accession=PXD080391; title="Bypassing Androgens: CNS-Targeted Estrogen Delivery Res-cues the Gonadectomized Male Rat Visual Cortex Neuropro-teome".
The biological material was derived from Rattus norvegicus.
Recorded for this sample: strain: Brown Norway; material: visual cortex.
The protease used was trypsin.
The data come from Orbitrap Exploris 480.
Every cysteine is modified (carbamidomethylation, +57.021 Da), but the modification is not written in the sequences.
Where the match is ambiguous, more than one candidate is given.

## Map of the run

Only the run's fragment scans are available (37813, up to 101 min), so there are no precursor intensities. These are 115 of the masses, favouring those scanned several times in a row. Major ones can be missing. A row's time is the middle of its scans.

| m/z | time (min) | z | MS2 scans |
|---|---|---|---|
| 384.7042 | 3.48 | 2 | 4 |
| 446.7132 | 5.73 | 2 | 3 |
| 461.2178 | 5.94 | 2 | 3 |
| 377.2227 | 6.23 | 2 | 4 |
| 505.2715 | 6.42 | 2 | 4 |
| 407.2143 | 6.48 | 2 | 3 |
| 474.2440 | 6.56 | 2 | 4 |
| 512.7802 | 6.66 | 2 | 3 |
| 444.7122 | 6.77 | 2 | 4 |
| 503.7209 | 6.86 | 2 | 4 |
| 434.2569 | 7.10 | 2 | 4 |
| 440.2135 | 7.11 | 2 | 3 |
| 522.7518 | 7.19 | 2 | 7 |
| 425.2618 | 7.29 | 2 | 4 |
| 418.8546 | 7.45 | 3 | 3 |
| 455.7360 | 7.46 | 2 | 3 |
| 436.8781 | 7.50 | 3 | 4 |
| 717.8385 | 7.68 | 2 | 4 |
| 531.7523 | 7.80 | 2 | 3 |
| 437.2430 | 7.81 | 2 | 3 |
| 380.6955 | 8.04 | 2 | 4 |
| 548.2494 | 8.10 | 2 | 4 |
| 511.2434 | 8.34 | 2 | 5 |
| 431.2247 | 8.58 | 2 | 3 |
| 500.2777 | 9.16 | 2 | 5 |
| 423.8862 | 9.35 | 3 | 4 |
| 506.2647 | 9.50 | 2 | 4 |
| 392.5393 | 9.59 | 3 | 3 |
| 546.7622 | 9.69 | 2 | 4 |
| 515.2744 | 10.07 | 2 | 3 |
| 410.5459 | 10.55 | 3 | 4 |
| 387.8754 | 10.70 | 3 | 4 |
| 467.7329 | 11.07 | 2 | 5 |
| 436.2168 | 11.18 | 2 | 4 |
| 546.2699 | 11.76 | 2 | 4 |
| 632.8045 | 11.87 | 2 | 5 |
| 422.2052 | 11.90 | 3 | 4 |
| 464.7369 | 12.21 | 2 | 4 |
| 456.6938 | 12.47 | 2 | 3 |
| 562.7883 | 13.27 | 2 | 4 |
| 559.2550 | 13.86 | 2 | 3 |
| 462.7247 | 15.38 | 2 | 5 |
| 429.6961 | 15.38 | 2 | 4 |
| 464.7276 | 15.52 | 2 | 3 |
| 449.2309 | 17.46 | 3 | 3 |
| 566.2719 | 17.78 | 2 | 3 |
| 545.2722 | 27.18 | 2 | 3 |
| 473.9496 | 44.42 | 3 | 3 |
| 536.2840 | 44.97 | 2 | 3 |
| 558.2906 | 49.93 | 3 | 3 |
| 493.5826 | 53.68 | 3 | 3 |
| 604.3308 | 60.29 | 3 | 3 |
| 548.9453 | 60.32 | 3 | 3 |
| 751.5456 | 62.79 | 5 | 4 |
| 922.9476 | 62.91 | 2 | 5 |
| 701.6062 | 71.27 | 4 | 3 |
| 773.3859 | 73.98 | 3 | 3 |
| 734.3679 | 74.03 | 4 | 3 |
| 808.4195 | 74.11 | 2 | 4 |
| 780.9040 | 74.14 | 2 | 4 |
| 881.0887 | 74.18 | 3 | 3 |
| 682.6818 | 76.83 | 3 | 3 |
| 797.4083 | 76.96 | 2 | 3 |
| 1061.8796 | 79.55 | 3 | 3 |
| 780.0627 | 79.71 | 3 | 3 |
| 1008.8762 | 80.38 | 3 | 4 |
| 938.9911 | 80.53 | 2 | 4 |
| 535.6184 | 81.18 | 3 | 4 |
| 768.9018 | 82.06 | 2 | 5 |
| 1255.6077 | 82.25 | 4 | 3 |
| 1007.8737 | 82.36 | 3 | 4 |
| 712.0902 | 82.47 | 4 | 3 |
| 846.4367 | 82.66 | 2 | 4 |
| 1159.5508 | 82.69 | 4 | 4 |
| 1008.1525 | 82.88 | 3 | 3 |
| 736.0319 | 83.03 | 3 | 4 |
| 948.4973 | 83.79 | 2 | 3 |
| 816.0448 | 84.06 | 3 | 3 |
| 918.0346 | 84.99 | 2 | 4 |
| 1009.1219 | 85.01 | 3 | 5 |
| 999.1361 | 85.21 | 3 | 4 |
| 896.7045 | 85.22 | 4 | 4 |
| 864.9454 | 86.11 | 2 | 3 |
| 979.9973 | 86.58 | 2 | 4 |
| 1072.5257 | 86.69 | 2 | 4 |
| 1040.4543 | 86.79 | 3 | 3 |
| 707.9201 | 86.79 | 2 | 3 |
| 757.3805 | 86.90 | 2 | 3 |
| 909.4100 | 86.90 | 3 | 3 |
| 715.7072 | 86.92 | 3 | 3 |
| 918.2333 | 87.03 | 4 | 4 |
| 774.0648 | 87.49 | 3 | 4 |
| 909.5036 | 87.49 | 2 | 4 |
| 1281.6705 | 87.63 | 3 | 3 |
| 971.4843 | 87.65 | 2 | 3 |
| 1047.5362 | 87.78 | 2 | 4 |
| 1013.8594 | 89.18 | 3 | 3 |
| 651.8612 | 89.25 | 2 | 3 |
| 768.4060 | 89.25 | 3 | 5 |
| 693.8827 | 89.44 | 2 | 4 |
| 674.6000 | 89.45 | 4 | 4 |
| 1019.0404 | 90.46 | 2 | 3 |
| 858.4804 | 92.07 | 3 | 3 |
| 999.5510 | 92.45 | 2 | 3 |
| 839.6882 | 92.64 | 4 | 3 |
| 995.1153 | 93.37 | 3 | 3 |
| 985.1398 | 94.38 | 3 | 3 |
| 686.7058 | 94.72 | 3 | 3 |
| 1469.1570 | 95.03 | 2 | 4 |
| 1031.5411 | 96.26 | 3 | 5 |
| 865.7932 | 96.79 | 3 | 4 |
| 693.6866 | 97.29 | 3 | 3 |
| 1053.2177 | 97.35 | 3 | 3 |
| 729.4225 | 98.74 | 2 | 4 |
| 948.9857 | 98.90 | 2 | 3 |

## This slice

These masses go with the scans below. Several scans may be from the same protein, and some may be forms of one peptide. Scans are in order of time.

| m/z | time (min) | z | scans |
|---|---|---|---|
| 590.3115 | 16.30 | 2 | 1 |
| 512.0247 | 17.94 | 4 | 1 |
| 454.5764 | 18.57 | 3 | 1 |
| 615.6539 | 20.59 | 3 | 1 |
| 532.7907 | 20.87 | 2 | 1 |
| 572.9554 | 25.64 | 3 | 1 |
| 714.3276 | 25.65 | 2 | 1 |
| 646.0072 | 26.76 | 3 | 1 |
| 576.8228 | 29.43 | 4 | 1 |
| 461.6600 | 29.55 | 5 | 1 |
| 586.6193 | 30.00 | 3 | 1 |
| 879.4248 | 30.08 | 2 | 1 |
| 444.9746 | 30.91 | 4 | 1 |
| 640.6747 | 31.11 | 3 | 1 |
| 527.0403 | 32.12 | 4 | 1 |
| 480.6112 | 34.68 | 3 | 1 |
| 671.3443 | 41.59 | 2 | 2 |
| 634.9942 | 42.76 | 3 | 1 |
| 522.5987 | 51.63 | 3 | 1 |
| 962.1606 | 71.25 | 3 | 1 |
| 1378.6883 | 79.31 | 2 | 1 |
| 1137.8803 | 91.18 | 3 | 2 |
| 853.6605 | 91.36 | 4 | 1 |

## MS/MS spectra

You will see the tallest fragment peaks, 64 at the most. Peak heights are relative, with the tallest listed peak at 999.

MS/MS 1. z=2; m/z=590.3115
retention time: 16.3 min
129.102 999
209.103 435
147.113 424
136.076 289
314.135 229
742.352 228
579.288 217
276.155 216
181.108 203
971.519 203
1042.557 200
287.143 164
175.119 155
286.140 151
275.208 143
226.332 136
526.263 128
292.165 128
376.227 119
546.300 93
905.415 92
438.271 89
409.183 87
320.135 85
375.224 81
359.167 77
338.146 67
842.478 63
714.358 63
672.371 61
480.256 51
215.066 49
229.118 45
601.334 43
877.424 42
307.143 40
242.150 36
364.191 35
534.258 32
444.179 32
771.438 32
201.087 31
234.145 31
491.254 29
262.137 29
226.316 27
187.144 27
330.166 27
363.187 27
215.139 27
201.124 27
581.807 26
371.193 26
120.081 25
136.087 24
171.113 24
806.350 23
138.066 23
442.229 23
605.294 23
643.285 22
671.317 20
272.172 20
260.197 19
Proposed peptides:
1) HAEAVAYYKK | 99%
Source protein: Small glutamine-rich tetratricopeptide repeat-containing protein alpha (Sgta, O70593)
Explained peaks: 129.102 = y1-H2O; 136.076 = immonium Y; 147.113 = y1; 171.113 = int. AV; 181.108 = a2; 201.087 = int. AE; 209.103 = b2; 242.150 = int. AVA; 275.208 = y2; 292.165 = int. YK; 320.135 = b3-H2O; 338.146 = b3; 371.193 = int. AEAV; 409.183 = b4; 438.271 = y3; 526.263 = int. AYYK; 579.288 = b6; 601.334 = y4; 672.371 = y5; 714.358 = a7; 742.352 = b7; 771.438 = y6; 842.478 = y7; 877.424 = a8; 905.415 = b8; 971.519 = y8; 1042.557 = y9

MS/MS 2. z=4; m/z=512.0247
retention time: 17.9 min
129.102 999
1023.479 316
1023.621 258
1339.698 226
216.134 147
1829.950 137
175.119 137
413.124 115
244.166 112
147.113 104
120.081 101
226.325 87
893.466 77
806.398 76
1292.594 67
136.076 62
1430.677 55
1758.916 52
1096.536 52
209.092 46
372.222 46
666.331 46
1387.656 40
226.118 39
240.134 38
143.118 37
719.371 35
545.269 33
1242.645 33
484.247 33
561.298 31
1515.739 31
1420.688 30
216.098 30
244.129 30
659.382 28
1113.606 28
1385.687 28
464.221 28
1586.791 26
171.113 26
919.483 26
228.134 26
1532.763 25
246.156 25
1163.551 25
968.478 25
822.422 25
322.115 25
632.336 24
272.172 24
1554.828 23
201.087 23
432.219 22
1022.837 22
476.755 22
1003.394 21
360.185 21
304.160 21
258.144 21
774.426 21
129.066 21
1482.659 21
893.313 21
Proposed peptides:
1) SKAGFSKPEASRPSKN(deam)GAPK | 95%
Source protein: NADH:ubiquinone oxidoreductase subunit V3 (Ndufv3, G3V644)
Explained peaks: 120.081 = immonium F; 129.102 = y1-H2O; 147.113 = y1; 216.134 = b2; 226.118 = int. GAP; 244.129 = y5²⁺; 244.166 = y2; 372.222 = y4; 1113.606 = y11; 1242.645 = y12; 1339.698 = y13; 1554.828 = y15; 1758.916 = y17; 1829.950 = y18

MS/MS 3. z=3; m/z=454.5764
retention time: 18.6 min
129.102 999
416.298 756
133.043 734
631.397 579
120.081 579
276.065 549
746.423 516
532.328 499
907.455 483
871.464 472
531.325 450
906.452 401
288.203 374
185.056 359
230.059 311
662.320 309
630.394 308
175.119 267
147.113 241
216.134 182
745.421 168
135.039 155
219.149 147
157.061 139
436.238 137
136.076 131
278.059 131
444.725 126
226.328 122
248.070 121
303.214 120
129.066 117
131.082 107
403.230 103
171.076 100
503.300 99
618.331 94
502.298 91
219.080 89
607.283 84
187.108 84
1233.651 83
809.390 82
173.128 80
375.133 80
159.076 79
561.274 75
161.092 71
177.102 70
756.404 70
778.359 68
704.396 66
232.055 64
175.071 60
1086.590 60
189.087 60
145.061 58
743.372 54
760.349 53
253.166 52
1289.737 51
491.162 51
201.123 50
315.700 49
Proposed peptides:
1) AGFSKPEASRPSK | 90%
Source protein: NADH:ubiquinone oxidoreductase subunit V3 (Ndufv3, G3V644)
Explained peaks: 120.081 = immonium F; 129.066 = b2; 129.102 = y1-H2O; 147.113 = y1; 216.134 = y2-H2O; 436.238 = y8²⁺; 756.404 = y7-H2O; 871.464 = y8; 1086.590 = y10; 1233.651 = y11
Probably mixed in: CDVDIRK, charge 2, m/z 453.23; its peaks: 276.065 = b2; 303.214 = y2; 375.133 = b3; 416.298 = y3; 531.325 = y4; 630.394 = y5; 745.421 = y6

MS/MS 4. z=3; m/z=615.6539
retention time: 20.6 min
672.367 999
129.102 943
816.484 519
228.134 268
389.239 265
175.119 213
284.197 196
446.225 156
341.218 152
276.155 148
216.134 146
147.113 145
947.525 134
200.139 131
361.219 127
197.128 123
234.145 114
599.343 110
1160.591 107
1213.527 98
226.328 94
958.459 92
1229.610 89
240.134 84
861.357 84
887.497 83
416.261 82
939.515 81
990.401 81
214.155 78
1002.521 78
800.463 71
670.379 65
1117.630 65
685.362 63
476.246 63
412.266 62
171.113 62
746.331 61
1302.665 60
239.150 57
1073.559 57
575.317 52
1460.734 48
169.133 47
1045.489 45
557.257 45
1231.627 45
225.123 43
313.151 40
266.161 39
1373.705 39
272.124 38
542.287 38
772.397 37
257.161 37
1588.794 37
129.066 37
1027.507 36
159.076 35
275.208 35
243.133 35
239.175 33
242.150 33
Proposed peptides:
1) KQQSAAASADSKPVDVSR | 99%
Source protein: Aminoacyl tRNA synthetase complex-interacting multifunctional protein 1 (Aimp1, Q4G079)
Explained peaks: 175.119 = y1; 239.150 = b2-H2O; 240.134 = b2-NH3; 257.161 = b2; 361.219 = y3; 476.246 = y4; 575.317 = y5; 672.367 = y6; 685.362 = b7; 772.397 = b8; 800.463 = y7; 887.497 = y8; 958.459 = b10; 1002.521 = y9; 1045.489 = b11; 1073.559 = y10; 1160.591 = y11; 1231.627 = y12; 1302.665 = y13; 1373.705 = y14; 1460.734 = y15; 1588.794 = y16
Probably mixed in: IGIMPGHIHKK, charge 2, m/z 615.86; its peaks: 147.113 = y1; 171.113 = b2; 275.208 = y2; 284.197 = b3; 412.266 = y3; 816.484 = y7; 947.525 = y8; 1117.630 = y10

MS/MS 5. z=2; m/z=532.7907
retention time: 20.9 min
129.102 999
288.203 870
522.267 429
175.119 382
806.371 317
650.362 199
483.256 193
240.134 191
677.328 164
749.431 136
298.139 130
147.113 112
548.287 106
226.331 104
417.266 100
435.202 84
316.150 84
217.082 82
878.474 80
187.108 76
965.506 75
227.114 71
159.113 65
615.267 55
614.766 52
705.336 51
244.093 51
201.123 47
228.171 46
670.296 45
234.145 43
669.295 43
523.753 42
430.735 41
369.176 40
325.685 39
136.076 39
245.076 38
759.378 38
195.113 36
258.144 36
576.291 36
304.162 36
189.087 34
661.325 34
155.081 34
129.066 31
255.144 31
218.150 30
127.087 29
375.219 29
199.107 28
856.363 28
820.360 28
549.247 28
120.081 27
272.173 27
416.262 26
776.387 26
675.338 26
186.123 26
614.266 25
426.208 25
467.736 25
Proposed peptides:
1) VSEVKPSYR | 99%
Source protein: Transcriptional regulator protein Pur-beta (Purb, Q68A21)
Explained peaks: 136.076 = immonium Y; 159.113 = a2; 175.119 = y1; 187.108 = b2; 298.139 = b3-H2O; 316.150 = b3; 325.685 = y5²⁺; 375.219 = y6²⁺; 430.735 = y7-H2O²⁺; 483.256 = y8²⁺; 522.267 = y4; 650.362 = y5; 749.431 = y6; 878.474 = y7; 965.506 = y8

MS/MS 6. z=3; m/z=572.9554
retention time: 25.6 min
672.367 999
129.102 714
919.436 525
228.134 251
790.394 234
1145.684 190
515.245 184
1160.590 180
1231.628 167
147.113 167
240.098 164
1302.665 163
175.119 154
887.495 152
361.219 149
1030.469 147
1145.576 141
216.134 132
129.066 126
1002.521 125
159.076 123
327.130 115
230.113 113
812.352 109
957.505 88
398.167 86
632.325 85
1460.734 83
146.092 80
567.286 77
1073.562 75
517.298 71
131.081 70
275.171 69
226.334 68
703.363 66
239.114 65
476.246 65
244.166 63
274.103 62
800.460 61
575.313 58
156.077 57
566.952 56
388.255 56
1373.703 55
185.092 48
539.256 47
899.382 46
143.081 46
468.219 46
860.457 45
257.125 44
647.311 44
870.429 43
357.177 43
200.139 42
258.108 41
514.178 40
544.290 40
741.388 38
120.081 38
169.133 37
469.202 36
Relative to scan 4, this peptide measures about 128.10 Da lighter. Shared peaks include scan 4's y8, y9, y10, y11, y12, y13, y14 and y15.
Proposed peptides:
1) QQSAAASADSKPVDVSR | 99%
Source protein: Aminoacyl tRNA synthetase complex-interacting multifunctional protein 1 (Aimp1, Q4G079)
Explained peaks: 131.081 = int. SA-CO; 143.081 = int. AA; 159.076 = int. SA; 175.119 = y1; 216.134 = int. SK; 230.113 = y4-NH3²⁺; 239.114 = b2-H2O; 240.098 = b2-NH3; 257.125 = b2; 274.103 = int. SAD; 327.130 = b3-NH3; 361.219 = y3; 398.167 = b4-NH3; 468.219 = b5-H2O; 469.202 = b5-NH3; 476.246 = y4; 539.256 = b6-H2O; 566.952 = prec-H2O³⁺; 567.286 = prec-NH3³⁺; 575.313 = y5; 672.367 = y6; 800.460 = y7; 812.352 = b9-H2O; 887.495 = y8; 899.382 = b10-H2O; 1002.521 = y9; 1073.562 = y10; 1160.590 = y11; 1231.628 = y12; 1302.665 = y13; 1373.703 = y14; 1460.734 = y15

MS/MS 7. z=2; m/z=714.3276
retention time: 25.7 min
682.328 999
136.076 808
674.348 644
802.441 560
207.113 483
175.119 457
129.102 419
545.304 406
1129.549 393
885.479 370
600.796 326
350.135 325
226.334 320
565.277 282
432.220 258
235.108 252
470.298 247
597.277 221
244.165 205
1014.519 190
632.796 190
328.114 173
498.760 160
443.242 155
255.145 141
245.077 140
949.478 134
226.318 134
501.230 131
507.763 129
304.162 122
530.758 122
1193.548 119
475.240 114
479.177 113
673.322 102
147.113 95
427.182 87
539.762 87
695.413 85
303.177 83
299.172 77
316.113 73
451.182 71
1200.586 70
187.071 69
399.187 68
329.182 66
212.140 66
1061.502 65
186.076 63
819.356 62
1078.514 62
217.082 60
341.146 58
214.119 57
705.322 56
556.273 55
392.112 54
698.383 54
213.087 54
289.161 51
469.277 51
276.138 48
Proposed peptides:
1) YADEM(ox)KEIQER | 99%
Source protein: Transcriptional regulator protein Pur-beta (Purb, Q68A21)
Explained peaks: 136.076 = immonium Y; 175.119 = y1; 187.071 = int. AD; 207.113 = a2; 217.082 = int. DE-CO; 235.108 = b2; 245.077 = int. DE; 276.138 = int. M(ox)K; 304.162 = y2; 316.113 = int. ADE; 350.135 = b3; 392.112 = int. DEM(ox); 432.220 = y3; 443.242 = y7-CH4SO²⁺; 451.182 = a4; 475.240 = y7²⁺; 479.177 = b4; 507.763 = y8-CH4SO²⁺; 530.758 = y8-H2O²⁺; 539.762 = y8²⁺; 545.304 = y4; 565.277 = y9-CH4SO²⁺; 597.277 = y9²⁺; 600.796 = y10-CH4SO²⁺; 632.796 = y10²⁺; 674.348 = y5; 682.328 = prec-CH4SO²⁺; 705.322 = prec-H2O²⁺; 802.441 = y6; 819.356 = b7-CH4SO; 885.479 = y7-CH4SO; 949.478 = y7; 1014.519 = y8-CH4SO; 1061.502 = y8-NH3; 1078.514 = y8; 1129.549 = y9-CH4SO; 1193.548 = y9; 1200.586 = y10-CH4SO

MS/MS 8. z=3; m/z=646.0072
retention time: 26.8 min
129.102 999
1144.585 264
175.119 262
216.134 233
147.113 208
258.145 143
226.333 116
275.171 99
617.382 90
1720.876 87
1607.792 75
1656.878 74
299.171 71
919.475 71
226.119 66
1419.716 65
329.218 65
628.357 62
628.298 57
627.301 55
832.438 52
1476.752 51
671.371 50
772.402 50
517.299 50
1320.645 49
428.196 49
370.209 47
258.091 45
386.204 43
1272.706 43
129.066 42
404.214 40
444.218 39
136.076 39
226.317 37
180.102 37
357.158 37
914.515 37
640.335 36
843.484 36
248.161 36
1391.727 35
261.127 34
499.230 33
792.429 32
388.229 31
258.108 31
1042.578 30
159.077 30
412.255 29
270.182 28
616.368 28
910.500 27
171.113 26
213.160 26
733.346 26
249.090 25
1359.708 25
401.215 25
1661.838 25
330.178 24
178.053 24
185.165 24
Proposed peptides:
1) SKLM(ox)TSKPQSSEVLEQK | 99%
Source protein: NADH:ubiquinone oxidoreductase subunit V3 (Ndufv3, G3V644)
Explained peaks: 129.102 = y1-H2O; 147.113 = y1; 216.134 = b2; 258.145 = y2-NH3; 275.171 = y2; 329.218 = b3; 386.204 = y3-H2O; 404.214 = y3; 412.255 = b4-CH4SO; 517.299 = y4; 616.368 = y5; 628.298 = int. PQSSEV; 640.335 = prec-NH3³⁺; 792.429 = b7; 832.438 = y7; 919.475 = y8; 1144.585 = y10; 1320.645 = b12; 1359.708 = y12; 1391.727 = a13; 1419.716 = b13; 1607.792 = y14; 1656.878 = y15-CH4SO; 1661.838 = b15; 1720.876 = y15

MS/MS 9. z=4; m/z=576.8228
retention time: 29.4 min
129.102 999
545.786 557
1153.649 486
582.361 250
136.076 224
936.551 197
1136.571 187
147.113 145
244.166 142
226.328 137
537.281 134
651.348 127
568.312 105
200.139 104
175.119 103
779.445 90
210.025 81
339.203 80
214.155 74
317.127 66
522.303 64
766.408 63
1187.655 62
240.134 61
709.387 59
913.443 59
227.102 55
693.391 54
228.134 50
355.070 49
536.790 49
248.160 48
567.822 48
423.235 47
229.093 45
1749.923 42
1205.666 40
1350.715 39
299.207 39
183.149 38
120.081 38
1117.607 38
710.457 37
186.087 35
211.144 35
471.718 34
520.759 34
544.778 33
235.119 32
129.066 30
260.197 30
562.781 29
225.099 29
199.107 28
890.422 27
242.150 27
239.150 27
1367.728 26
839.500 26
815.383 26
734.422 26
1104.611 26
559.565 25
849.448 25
Proposed peptides:
1) AKVQKPHTDVTYPEKPLQPK | 99%
Source protein: NADH:ubiquinone oxidoreductase subunit V3 (Ndufv3, G3V644)
Explained peaks: 129.102 = y1-H2O; 136.076 = immonium Y; 147.113 = y1; 200.139 = b2; 244.166 = y2; 299.207 = b3; 339.203 = int. PLQ; 582.361 = y5; 693.391 = int. PEKPLQ; 710.457 = y6; 839.500 = y7; 936.551 = y8; 1104.611 = b10; 1187.655 = b11-H2O; 1205.666 = b11; 1350.715 = b12-H2O; 1749.923 = y15
Probably mixed in: GGNM(ox)KEVFTR, charge 2, m/z 577.78; its peaks: 175.119 = y1; 229.093 = b3; 423.235 = y3; 522.303 = y4; 651.348 = y5; 779.445 = y6

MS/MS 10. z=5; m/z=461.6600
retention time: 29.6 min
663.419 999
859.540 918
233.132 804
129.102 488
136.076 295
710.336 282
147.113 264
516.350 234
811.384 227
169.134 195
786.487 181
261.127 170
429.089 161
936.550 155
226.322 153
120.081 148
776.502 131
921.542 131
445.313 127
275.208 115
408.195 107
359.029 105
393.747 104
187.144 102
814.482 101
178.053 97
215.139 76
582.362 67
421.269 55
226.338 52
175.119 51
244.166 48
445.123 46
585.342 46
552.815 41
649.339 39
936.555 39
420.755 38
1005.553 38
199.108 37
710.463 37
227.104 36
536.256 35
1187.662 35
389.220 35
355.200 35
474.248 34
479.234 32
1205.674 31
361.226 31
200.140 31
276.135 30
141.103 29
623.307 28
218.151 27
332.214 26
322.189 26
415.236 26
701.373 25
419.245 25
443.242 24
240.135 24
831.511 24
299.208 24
Same neutral mass as scan 9, at another charge and at about the same time. Recurring here: that scan's b2, b3, b11, y1, y2, y5, y6 and y8.
Proposed peptides:
1) AKVQKPHTDVTYPEKPLQPK | 90%
Source protein: NADH:ubiquinone oxidoreductase subunit V3 (Ndufv3, G3V644)
Explained peaks: 129.102 = y1-H2O; 136.076 = immonium Y; 141.103 = b3-H2O²⁺; 147.113 = y1; 200.140 = b2; 244.166 = y2; 299.208 = b3; 355.200 = y3-NH3; 552.815 = b10²⁺; 582.362 = y5; 710.463 = y6; 936.550 = y8; 1005.553 = b9; 1187.662 = b11-H2O; 1205.674 = b11

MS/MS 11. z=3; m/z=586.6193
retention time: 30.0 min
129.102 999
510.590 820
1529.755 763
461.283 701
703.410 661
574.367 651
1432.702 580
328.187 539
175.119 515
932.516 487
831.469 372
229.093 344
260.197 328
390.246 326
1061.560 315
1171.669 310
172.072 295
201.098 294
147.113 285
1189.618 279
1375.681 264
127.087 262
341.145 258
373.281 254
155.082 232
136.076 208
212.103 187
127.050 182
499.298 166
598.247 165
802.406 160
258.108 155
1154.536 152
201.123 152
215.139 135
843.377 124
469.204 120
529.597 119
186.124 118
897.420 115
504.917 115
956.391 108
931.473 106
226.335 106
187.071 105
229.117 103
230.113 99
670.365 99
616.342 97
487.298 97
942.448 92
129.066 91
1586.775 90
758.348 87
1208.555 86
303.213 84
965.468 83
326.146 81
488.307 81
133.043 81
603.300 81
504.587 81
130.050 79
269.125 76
Proposed peptides:
1) GGGGPGGEQETQELASKR | 99%
Source protein: Transcriptional regulator protein Pur-beta (Purb, Q68A21)
Explained peaks: 127.087 = int. GP-CO; 155.082 = int. GP; 172.072 = b3; 175.119 = y1; 187.071 = int. GE; 201.098 = a4; 212.103 = int. GGP; 229.093 = b4; 230.113 = int. TQ; 258.108 = int. EQ; 269.125 = int. GGGP; 303.213 = y2; 326.146 = b5; 341.145 = int. PGGE; 390.246 = y3; 461.283 = y4; 469.204 = int. PGGEQ; 529.597 = y15³⁺; 574.367 = y5; 598.247 = int. PGGEQE; 703.410 = y6; 831.469 = y7; 932.516 = y8; 1061.560 = y9; 1189.618 = y10; 1375.681 = y12; 1432.702 = y13; 1529.755 = y14; 1586.775 = y15

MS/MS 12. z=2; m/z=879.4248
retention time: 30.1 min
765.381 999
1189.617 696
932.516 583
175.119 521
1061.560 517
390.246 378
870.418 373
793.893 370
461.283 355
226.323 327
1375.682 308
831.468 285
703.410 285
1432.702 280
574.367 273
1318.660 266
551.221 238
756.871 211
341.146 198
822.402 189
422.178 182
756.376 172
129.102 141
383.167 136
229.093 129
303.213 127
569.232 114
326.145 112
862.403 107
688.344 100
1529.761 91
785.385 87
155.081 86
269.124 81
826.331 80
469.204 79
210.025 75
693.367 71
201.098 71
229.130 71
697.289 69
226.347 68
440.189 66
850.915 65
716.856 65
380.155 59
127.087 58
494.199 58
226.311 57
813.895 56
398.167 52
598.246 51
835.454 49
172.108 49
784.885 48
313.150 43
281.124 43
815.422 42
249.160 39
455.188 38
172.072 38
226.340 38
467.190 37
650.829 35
Same neutral mass as scan 11, at another charge and at about the same time. The peaks in common include that scan's y6, y7, y8, y9, y10, y12, y13 and y14.
Proposed peptides:
1) GGGGPGGEQETQELASKR | 99%
Source protein: Transcriptional regulator protein Pur-beta (Purb, Q68A21)
Explained peaks: 127.087 = int. GP-CO; 155.081 = int. GP; 172.072 = b3; 175.119 = y1; 201.098 = a4; 229.093 = b4; 269.124 = int. GGGP; 303.213 = y2; 326.145 = b5; 341.146 = int. PGGE; 383.167 = b6; 390.246 = y3; 422.178 = b7-H2O; 440.189 = b7; 461.283 = y4; 469.204 = int. PGGEQ; 551.221 = b8-H2O; 569.232 = b8; 574.367 = y5; 598.246 = int. PGGEQE; 650.829 = y11-H2O²⁺; 688.344 = y12²⁺; 697.289 = b9; 703.410 = y6; 716.856 = y13²⁺; 756.376 = y14-H2O²⁺; 756.871 = y14-NH3²⁺; 765.381 = y14²⁺; 784.885 = y15-H2O²⁺; 785.385 = y15-NH3²⁺; 793.893 = y15²⁺; 813.895 = y16-NH3²⁺; 822.402 = y16²⁺; 826.331 = b10; 831.468 = y7; 850.915 = y17²⁺; 870.418 = prec-H2O²⁺; 932.516 = y8; 1061.560 = y9; 1189.617 = y10; 1318.660 = y11; 1375.682 = y12; 1432.702 = y13; 1529.761 = y14

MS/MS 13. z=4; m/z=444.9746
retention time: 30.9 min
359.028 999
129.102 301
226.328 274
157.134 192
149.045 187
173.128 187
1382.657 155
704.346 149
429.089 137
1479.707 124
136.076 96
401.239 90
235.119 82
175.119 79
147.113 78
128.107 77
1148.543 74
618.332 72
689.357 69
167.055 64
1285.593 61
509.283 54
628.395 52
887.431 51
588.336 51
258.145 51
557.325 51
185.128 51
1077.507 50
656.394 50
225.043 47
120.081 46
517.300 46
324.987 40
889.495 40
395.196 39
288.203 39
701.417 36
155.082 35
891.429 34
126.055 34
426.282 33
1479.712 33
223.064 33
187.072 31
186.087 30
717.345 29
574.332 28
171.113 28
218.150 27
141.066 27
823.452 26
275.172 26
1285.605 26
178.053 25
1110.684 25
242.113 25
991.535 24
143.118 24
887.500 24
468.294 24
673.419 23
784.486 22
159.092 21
Proposed peptides:
1) VTPPPHAWASDSEARR | 99%
Source protein: NADH:ubiquinone oxidoreductase subunit V3 (Ndufv3, G3V644)
Explained peaks: 159.092 = immonium W; 173.128 = a2; 175.119 = y1; 618.332 = y5; 891.429 = y8; 1077.507 = y9; 1148.543 = y10; 1285.605 = y11; 1382.657 = y12; 1479.707 = y13
Probably mixed in: RGLVMVKPGSIQPHQK, charge 4, m/z 444.51; its peaks: 147.113 = y1; 275.172 = y2; 426.282 = b4; 509.283 = y4; 557.325 = b5; 656.394 = b6; 784.486 = b7; 991.535 = y9

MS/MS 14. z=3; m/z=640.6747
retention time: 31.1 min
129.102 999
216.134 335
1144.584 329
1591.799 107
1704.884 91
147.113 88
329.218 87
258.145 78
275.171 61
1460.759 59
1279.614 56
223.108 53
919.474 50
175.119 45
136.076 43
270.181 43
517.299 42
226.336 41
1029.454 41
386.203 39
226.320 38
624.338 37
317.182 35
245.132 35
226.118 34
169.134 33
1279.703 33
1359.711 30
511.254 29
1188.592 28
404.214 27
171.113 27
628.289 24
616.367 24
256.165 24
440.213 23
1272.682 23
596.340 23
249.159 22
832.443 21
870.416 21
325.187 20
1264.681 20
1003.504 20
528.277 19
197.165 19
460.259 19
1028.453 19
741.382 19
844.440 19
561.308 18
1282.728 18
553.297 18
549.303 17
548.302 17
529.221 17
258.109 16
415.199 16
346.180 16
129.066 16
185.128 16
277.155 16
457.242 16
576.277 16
Compared with scan 8, this peptide measures about 16.00 Da lighter. The peaks in common include scan 8's y2, y3, y4, y5, y7, y8, y10 and y12. Moved by the same mass: scan 8's y14 to 1591.799, y15 to 1704.884.
Proposed peptides:
1) SKLMTSKPQSSEVLEQK | 99%
Source protein: NADH:ubiquinone oxidoreductase subunit V3 (Ndufv3, G3V644)
Explained peaks: 129.102 = y1-H2O; 147.113 = y1; 216.134 = b2; 226.118 = int. PQ; 245.132 = int. LM; 258.109 = int. EQ; 258.145 = y2-NH3; 275.171 = y2; 317.182 = int. TSK; 329.218 = b3; 346.180 = int. LMT; 386.203 = y3-H2O; 404.214 = y3; 460.259 = b4; 517.299 = y4; 561.308 = b5; 616.367 = y5; 628.289 = int. PQSSEV; 832.443 = y7; 844.440 = y15-NH3²⁺; 919.474 = y8; 1144.584 = y10; 1272.682 = y11; 1359.711 = y12; 1460.759 = y13; 1591.799 = y14; 1704.884 = y15

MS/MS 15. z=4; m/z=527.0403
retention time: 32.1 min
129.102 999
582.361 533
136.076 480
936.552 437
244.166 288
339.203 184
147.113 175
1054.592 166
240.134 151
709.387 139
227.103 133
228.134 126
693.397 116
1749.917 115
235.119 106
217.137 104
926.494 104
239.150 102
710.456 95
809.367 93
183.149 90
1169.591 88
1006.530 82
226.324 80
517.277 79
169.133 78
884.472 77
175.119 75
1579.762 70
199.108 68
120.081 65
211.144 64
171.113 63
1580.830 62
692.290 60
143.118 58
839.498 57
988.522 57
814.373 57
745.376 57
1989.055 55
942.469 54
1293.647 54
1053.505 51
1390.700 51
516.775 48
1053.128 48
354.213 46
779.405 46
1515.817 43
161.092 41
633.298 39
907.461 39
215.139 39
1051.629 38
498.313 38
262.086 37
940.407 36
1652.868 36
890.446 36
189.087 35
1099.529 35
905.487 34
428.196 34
Relative to scan 9, the neutral mass is about 199.13 Da lighter. The peaks in common include scan 9's y1, y2, y5, y6, y7, y8 and y15. Shifted by that mass: that scan's b10 to 905.487 (b8 here), b11 to 1006.530 (b9 here).
Proposed peptides:
1) VQKPHTDVTYPEKPLQPK | 99%
Source protein: NADH:ubiquinone oxidoreductase subunit V3 (Ndufv3, G3V644)
Explained peaks: 129.102 = y1-H2O; 136.076 = immonium Y; 147.113 = y1; 183.149 = int. PL-CO; 199.108 = int. PE-CO; 211.144 = int. PL; 227.103 = int. PE; 228.134 = b2; 235.119 = int. PH; 244.166 = y2; 339.203 = b3-NH3; 354.213 = y3-H2O; 582.361 = y5; 693.397 = int. PEKPLQ; 710.456 = y6; 839.498 = y7; 905.487 = b8; 936.552 = y8; 988.522 = b9-H2O; 1006.530 = b9; 1169.591 = b10; 1515.817 = y13; 1652.868 = y14; 1749.917 = y15; 1989.055 = y17-NH3

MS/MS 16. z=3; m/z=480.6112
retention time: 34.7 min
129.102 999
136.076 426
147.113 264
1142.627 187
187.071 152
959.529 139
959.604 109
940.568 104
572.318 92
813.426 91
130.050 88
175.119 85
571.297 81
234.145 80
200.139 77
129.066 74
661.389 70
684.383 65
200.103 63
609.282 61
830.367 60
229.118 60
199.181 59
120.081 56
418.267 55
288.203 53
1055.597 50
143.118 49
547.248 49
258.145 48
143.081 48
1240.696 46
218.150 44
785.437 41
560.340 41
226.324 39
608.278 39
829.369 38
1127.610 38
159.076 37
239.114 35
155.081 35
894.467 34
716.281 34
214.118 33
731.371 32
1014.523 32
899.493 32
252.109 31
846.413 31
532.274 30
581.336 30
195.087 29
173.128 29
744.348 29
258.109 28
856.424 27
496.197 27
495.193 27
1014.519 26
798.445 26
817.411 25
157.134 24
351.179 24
Proposed peptides:
1) AKLLDTHTAAALSK | 99%
Source protein: NADH:ubiquinone oxidoreductase subunit V3 (Ndufv3, G3V644)
Explained peaks: 129.102 = y1-H2O; 147.113 = y1; 200.139 = b2; 234.145 = y2; 418.267 = y4; 560.340 = y6; 661.389 = y7; 798.445 = y8; 899.493 = y9; 1014.523 = y10; 1127.610 = y11; 1240.696 = y12

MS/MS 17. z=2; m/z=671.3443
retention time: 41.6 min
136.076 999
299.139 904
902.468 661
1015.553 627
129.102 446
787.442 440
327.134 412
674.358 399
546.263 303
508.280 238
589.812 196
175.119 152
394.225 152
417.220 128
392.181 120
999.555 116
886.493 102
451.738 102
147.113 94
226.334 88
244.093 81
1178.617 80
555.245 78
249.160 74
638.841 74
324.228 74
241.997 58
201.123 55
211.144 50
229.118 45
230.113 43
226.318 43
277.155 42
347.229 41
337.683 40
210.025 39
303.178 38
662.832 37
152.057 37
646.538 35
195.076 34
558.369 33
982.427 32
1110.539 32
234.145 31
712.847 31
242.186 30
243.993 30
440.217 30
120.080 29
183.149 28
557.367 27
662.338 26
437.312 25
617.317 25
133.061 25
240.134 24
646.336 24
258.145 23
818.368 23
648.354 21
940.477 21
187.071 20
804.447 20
Proposed peptides:
1) YYLDLKENQR | 99%
Source protein: Transcriptional regulator protein Pur-beta (Purb, Q68A21)
Explained peaks: 136.076 = immonium Y; 175.119 = y1; 201.123 = int. LD-CO; 229.118 = int. LD; 240.134 = int. KE-H2O; 242.186 = int. LK; 244.093 = int. EN; 249.160 = int. YL-CO; 258.145 = int. KE; 277.155 = int. YL; 299.139 = a2; 303.178 = y2; 327.134 = b2; 337.683 = y5²⁺; 392.181 = int. YLD; 394.225 = y6²⁺; 417.220 = y3; 440.217 = b3; 451.738 = y7²⁺; 508.280 = y8²⁺; 546.263 = y4; 555.245 = b4; 589.812 = y9²⁺; 662.338 = prec-H2O²⁺; 662.832 = prec-NH3²⁺; 674.358 = y5; 787.442 = y6; 902.468 = y7; 1015.553 = y8; 1178.617 = y9

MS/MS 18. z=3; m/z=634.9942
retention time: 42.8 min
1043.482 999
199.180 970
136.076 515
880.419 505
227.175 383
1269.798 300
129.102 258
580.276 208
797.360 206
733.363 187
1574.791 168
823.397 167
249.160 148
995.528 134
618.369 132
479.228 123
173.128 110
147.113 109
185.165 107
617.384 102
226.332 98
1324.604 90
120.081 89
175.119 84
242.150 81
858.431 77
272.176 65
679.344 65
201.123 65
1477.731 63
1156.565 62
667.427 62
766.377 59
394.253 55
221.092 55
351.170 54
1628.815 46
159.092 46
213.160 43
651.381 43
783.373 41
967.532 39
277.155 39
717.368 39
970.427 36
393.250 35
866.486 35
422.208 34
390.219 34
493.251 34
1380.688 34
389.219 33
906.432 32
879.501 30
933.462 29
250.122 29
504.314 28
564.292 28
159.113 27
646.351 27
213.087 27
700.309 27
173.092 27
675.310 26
Proposed peptides:
1) SLQPPPGRPDPDLSSSPR | 90%
Source protein: Serine/threonine-protein kinase BRSK1 (Brsk1, B2DD29)
Explained peaks: 173.128 = a2; 175.119 = y1; 201.123 = b2; 646.351 = y6; 858.431 = y8; 1380.688 = y13; 1477.731 = y14; 1574.791 = y15

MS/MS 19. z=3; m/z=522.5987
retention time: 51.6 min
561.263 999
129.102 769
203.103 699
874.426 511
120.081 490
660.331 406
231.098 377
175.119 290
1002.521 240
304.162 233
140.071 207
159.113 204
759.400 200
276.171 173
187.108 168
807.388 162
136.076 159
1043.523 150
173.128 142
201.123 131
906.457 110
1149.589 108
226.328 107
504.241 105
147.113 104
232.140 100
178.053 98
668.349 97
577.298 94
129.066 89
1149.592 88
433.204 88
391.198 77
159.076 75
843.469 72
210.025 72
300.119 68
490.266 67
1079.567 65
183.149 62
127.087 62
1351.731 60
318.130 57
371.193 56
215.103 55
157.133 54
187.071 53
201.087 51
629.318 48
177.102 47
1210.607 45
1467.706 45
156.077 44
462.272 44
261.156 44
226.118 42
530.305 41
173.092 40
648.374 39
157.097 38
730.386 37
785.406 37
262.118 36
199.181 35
Proposed peptides:
1) TESVFKDVVGAEER | 99%
Source protein: NADH:ubiquinone oxidoreductase subunit V3 (Ndufv3, G3V644)
Explained peaks: 120.081 = immonium F; 129.066 = int. GA; 129.102 = int. VG-CO; 157.097 = int. VG; 159.113 = int. SV-CO; 173.092 = int. AE-CO; 175.119 = y1; 187.108 = int. SV; 201.087 = int. AE; 203.103 = a2; 215.103 = int. DV; 231.098 = b2; 276.171 = int. FK; 300.119 = b3-H2O; 304.162 = y2; 318.130 = b3; 371.193 = int. DVVG; 391.198 = int. FKD; 433.204 = y3; 462.272 = int. SVFK; 490.266 = int. VFKD; 504.241 = y4; 561.263 = y5; 660.331 = y6; 668.349 = y12²⁺; 759.400 = y7; 807.388 = b7; 874.426 = y8; 906.457 = b8; 1002.521 = y9; 1149.589 = y10

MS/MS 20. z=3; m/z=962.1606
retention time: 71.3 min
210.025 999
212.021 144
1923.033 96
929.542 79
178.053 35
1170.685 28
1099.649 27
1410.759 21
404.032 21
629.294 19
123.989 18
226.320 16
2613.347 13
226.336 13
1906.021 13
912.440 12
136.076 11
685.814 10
Proposed peptides:
1) SSPPPSSYPSVENTGGAVAGLPLTDLSRK | 60%
2) something unlisted | 40%
Source protein: NADH:ubiquinone oxidoreductase subunit V3 (Ndufv3, G3V644), if the peptide is right
Explained peaks: 136.076 = immonium Y; 929.542 = y8; 1099.649 = y10; 1170.685 = y11; 2613.347 = y26

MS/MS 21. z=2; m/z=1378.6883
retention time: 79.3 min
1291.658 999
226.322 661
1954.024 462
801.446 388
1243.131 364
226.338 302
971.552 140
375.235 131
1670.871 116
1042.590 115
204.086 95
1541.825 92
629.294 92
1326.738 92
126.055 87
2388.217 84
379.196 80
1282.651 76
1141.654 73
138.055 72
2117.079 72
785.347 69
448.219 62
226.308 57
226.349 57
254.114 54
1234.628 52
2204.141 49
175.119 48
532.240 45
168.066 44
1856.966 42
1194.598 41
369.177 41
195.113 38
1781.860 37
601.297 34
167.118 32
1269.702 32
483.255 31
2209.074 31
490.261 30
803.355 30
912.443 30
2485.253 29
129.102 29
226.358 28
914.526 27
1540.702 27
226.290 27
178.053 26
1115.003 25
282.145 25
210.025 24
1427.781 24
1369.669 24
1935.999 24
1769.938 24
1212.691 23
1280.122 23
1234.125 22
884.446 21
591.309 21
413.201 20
Proposed peptides:
1) SSPPPSSYPSVENTGGAVAGLPLTDLSR | 99%
Source protein: NADH:ubiquinone oxidoreductase subunit V3 (Ndufv3, G3V644)
Explained peaks: 167.118 = int. PP-CO; 175.119 = y1; 195.113 = int. PP; 254.114 = b3-H2O; 282.145 = int. SPP; 369.177 = b4; 375.235 = y3; 379.196 = int. SPPP; 413.201 = int. PSVE; 448.219 = b5-H2O; 490.261 = y4; 532.240 = int. PPSSY; 591.309 = y5; 629.294 = int. PPPSSY; 785.347 = b8-H2O; 801.446 = y7; 803.355 = b8; 914.526 = y8; 971.552 = y9; 1042.590 = y10; 1141.654 = y11; 1194.598 = y24²⁺; 1212.691 = y12; 1234.125 = y25-H2O²⁺; 1234.628 = y25-NH3²⁺; 1243.131 = y25²⁺; 1282.651 = y26-H2O²⁺; 1291.658 = y26²⁺; 1326.738 = y14; 1427.781 = y15; 1541.825 = y16; 1670.871 = y17; 1769.938 = y18; 1856.966 = y19; 1935.999 = y20-H2O; 1954.024 = y20; 2117.079 = y21; 2388.217 = y24; 2485.253 = y25

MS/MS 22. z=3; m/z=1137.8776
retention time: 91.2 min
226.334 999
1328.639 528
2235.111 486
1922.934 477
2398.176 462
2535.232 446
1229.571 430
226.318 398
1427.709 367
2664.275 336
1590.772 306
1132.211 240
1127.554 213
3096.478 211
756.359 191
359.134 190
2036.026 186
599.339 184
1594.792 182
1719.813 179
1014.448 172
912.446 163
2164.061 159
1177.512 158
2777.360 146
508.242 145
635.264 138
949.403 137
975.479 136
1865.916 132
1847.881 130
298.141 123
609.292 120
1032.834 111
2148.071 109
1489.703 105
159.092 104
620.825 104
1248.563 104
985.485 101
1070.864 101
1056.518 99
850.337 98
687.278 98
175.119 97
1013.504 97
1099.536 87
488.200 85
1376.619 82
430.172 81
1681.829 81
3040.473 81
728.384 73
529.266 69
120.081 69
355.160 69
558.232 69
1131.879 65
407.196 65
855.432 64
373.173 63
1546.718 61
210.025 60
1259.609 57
Proposed peptides:
1) DSLGDFIEHYAQLGPSSPEQLAAGAEEGGGPRR | 99%
Source protein: Transcriptional regulator protein Pur-beta (Purb, Q68A21)
Explained peaks: 120.081 = immonium F; 175.119 = y1; 298.141 = b3-H2O; 355.160 = b4-H2O; 373.173 = b4; 430.172 = int. EHY; 488.200 = b5; 599.339 = y6; 620.825 = y13²⁺; 635.264 = b6; 728.384 = y7; 985.485 = y10; 1014.448 = b9; 1032.834 = y30³⁺; 1056.518 = y11; 1099.536 = y32³⁺; 1127.554 = y12; 1131.879 = prec-H2O³⁺; 1132.211 = prec-NH3³⁺; 1177.512 = b10; 1248.563 = b11; 1259.609 = y25-NH3²⁺; 1376.619 = b12; 1489.703 = b13; 1546.718 = b14; 1594.792 = y16; 1681.829 = y17; 1847.881 = y19-H2O; 1865.916 = y19; 1922.934 = y20; 2036.026 = y21; 2164.061 = y22; 2235.111 = y23; 2398.176 = y24; 2535.232 = y25; 2664.275 = y26; 2777.360 = y27; 3096.478 = y30

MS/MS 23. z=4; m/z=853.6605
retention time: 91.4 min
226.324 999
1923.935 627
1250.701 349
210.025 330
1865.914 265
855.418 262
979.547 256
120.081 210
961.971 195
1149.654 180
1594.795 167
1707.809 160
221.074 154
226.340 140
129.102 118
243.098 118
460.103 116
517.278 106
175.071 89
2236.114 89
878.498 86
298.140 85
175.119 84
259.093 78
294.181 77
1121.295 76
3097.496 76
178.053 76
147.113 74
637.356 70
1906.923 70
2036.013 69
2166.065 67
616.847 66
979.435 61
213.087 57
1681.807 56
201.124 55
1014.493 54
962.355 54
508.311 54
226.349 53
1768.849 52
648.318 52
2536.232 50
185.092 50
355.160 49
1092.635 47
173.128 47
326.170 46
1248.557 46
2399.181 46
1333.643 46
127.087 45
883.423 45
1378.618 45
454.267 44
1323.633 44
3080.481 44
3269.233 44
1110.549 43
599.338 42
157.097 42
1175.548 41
Same neutral mass as scan 22, in a different charge state and at about the same time. Shared peaks include that scan's b11, y1, y6, y16, y19 and y21.
Proposed peptides:
1) DSLGDFIEHYAQLGPSSPEQLAAGAEEGGGPRR | 90%
Source protein: Transcriptional regulator protein Pur-beta (Purb, Q68A21)
Explained peaks: 120.081 = immonium F; 175.071 = a2; 175.119 = y1; 298.140 = b3-H2O; 355.160 = b4-H2O; 599.338 = y6; 961.971 = y20²⁺; 1248.557 = b11; 1323.633 = y26-H2O²⁺; 1594.795 = y16; 1768.849 = y18; 1865.914 = y19; 2036.013 = y21

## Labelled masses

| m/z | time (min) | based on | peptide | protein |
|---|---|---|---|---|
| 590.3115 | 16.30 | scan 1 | HAEAVAYYKK | Sgta |
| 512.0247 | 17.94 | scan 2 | SKAGFSKPEASRPSKN(deam)GAPK | Ndufv3 |
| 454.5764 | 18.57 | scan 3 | AGFSKPEASRPSK | Ndufv3 |
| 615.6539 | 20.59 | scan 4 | KQQSAAASADSKPVDVSR | Aimp1 |
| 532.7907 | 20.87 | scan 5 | VSEVKPSYR | Purb |
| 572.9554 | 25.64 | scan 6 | QQSAAASADSKPVDVSR | Aimp1 |
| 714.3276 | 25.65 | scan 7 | YADEM(ox)KEIQER | Purb |
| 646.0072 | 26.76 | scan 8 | SKLM(ox)TSKPQSSEVLEQK | Ndufv3 |
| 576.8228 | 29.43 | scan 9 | AKVQKPHTDVTYPEKPLQPK | Ndufv3 |
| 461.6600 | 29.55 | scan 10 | AKVQKPHTDVTYPEKPLQPK | Ndufv3 |
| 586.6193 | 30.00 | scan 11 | GGGGPGGEQETQELASKR | Purb |
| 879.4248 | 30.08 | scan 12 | GGGGPGGEQETQELASKR | Purb |
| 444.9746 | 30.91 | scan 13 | VTPPPHAWASDSEARR | Ndufv3 |
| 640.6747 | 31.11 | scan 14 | SKLMTSKPQSSEVLEQK | Ndufv3 |
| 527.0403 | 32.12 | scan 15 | VQKPHTDVTYPEKPLQPK | Ndufv3 |
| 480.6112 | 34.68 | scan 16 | AKLLDTHTAAALSK | Ndufv3 |
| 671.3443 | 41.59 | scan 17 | YYLDLKENQR | Purb |
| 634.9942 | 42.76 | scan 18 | SLQPPPGRPDPDLSSSPR | Brsk1 |
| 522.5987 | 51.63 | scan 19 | TESVFKDVVGAEER | Ndufv3 |
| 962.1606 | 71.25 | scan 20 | SSPPPSSYPSVENTGGAVAGLPLTDLSRK (uncertain) | Ndufv3, if the peptide is right |
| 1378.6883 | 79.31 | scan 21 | SSPPPSSYPSVENTGGAVAGLPLTDLSR | Ndufv3 |
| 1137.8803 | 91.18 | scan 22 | DSLGDFIEHYAQLGPSSPEQLAAGAEEGGGPRR | Purb |
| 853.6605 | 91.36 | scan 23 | DSLGDFIEHYAQLGPSSPEQLAAGAEEGGGPRR | Purb |

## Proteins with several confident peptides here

- Scans 2, 3, 8, 9, 10, 13, 14, 15, 16, 19 and 21: 9 peptides of NADH:ubiquinone oxidoreductase subunit V3 (Ndufv3, G3V644). These scans cover residues 52-107, 117-132, 171-190, 199-218 and 235-251 of its 458 residues. Scan 20 may belong here too.
- Scans 4 and 6: 2 peptides of Aminoacyl tRNA synthetase complex-interacting multifunctional protein 1 (Aimp1, Q4G079). These scans cover residues 146-163 of its 321 residues.
- Scans 5, 7, 11, 12, 17, 22 and 23: 5 peptides of Transcriptional regulator protein Pur-beta (Purb, Q68A21). These scans cover residues 24-41, 88-120, 134-143, 250-258 and 278-288 of its 315 residues.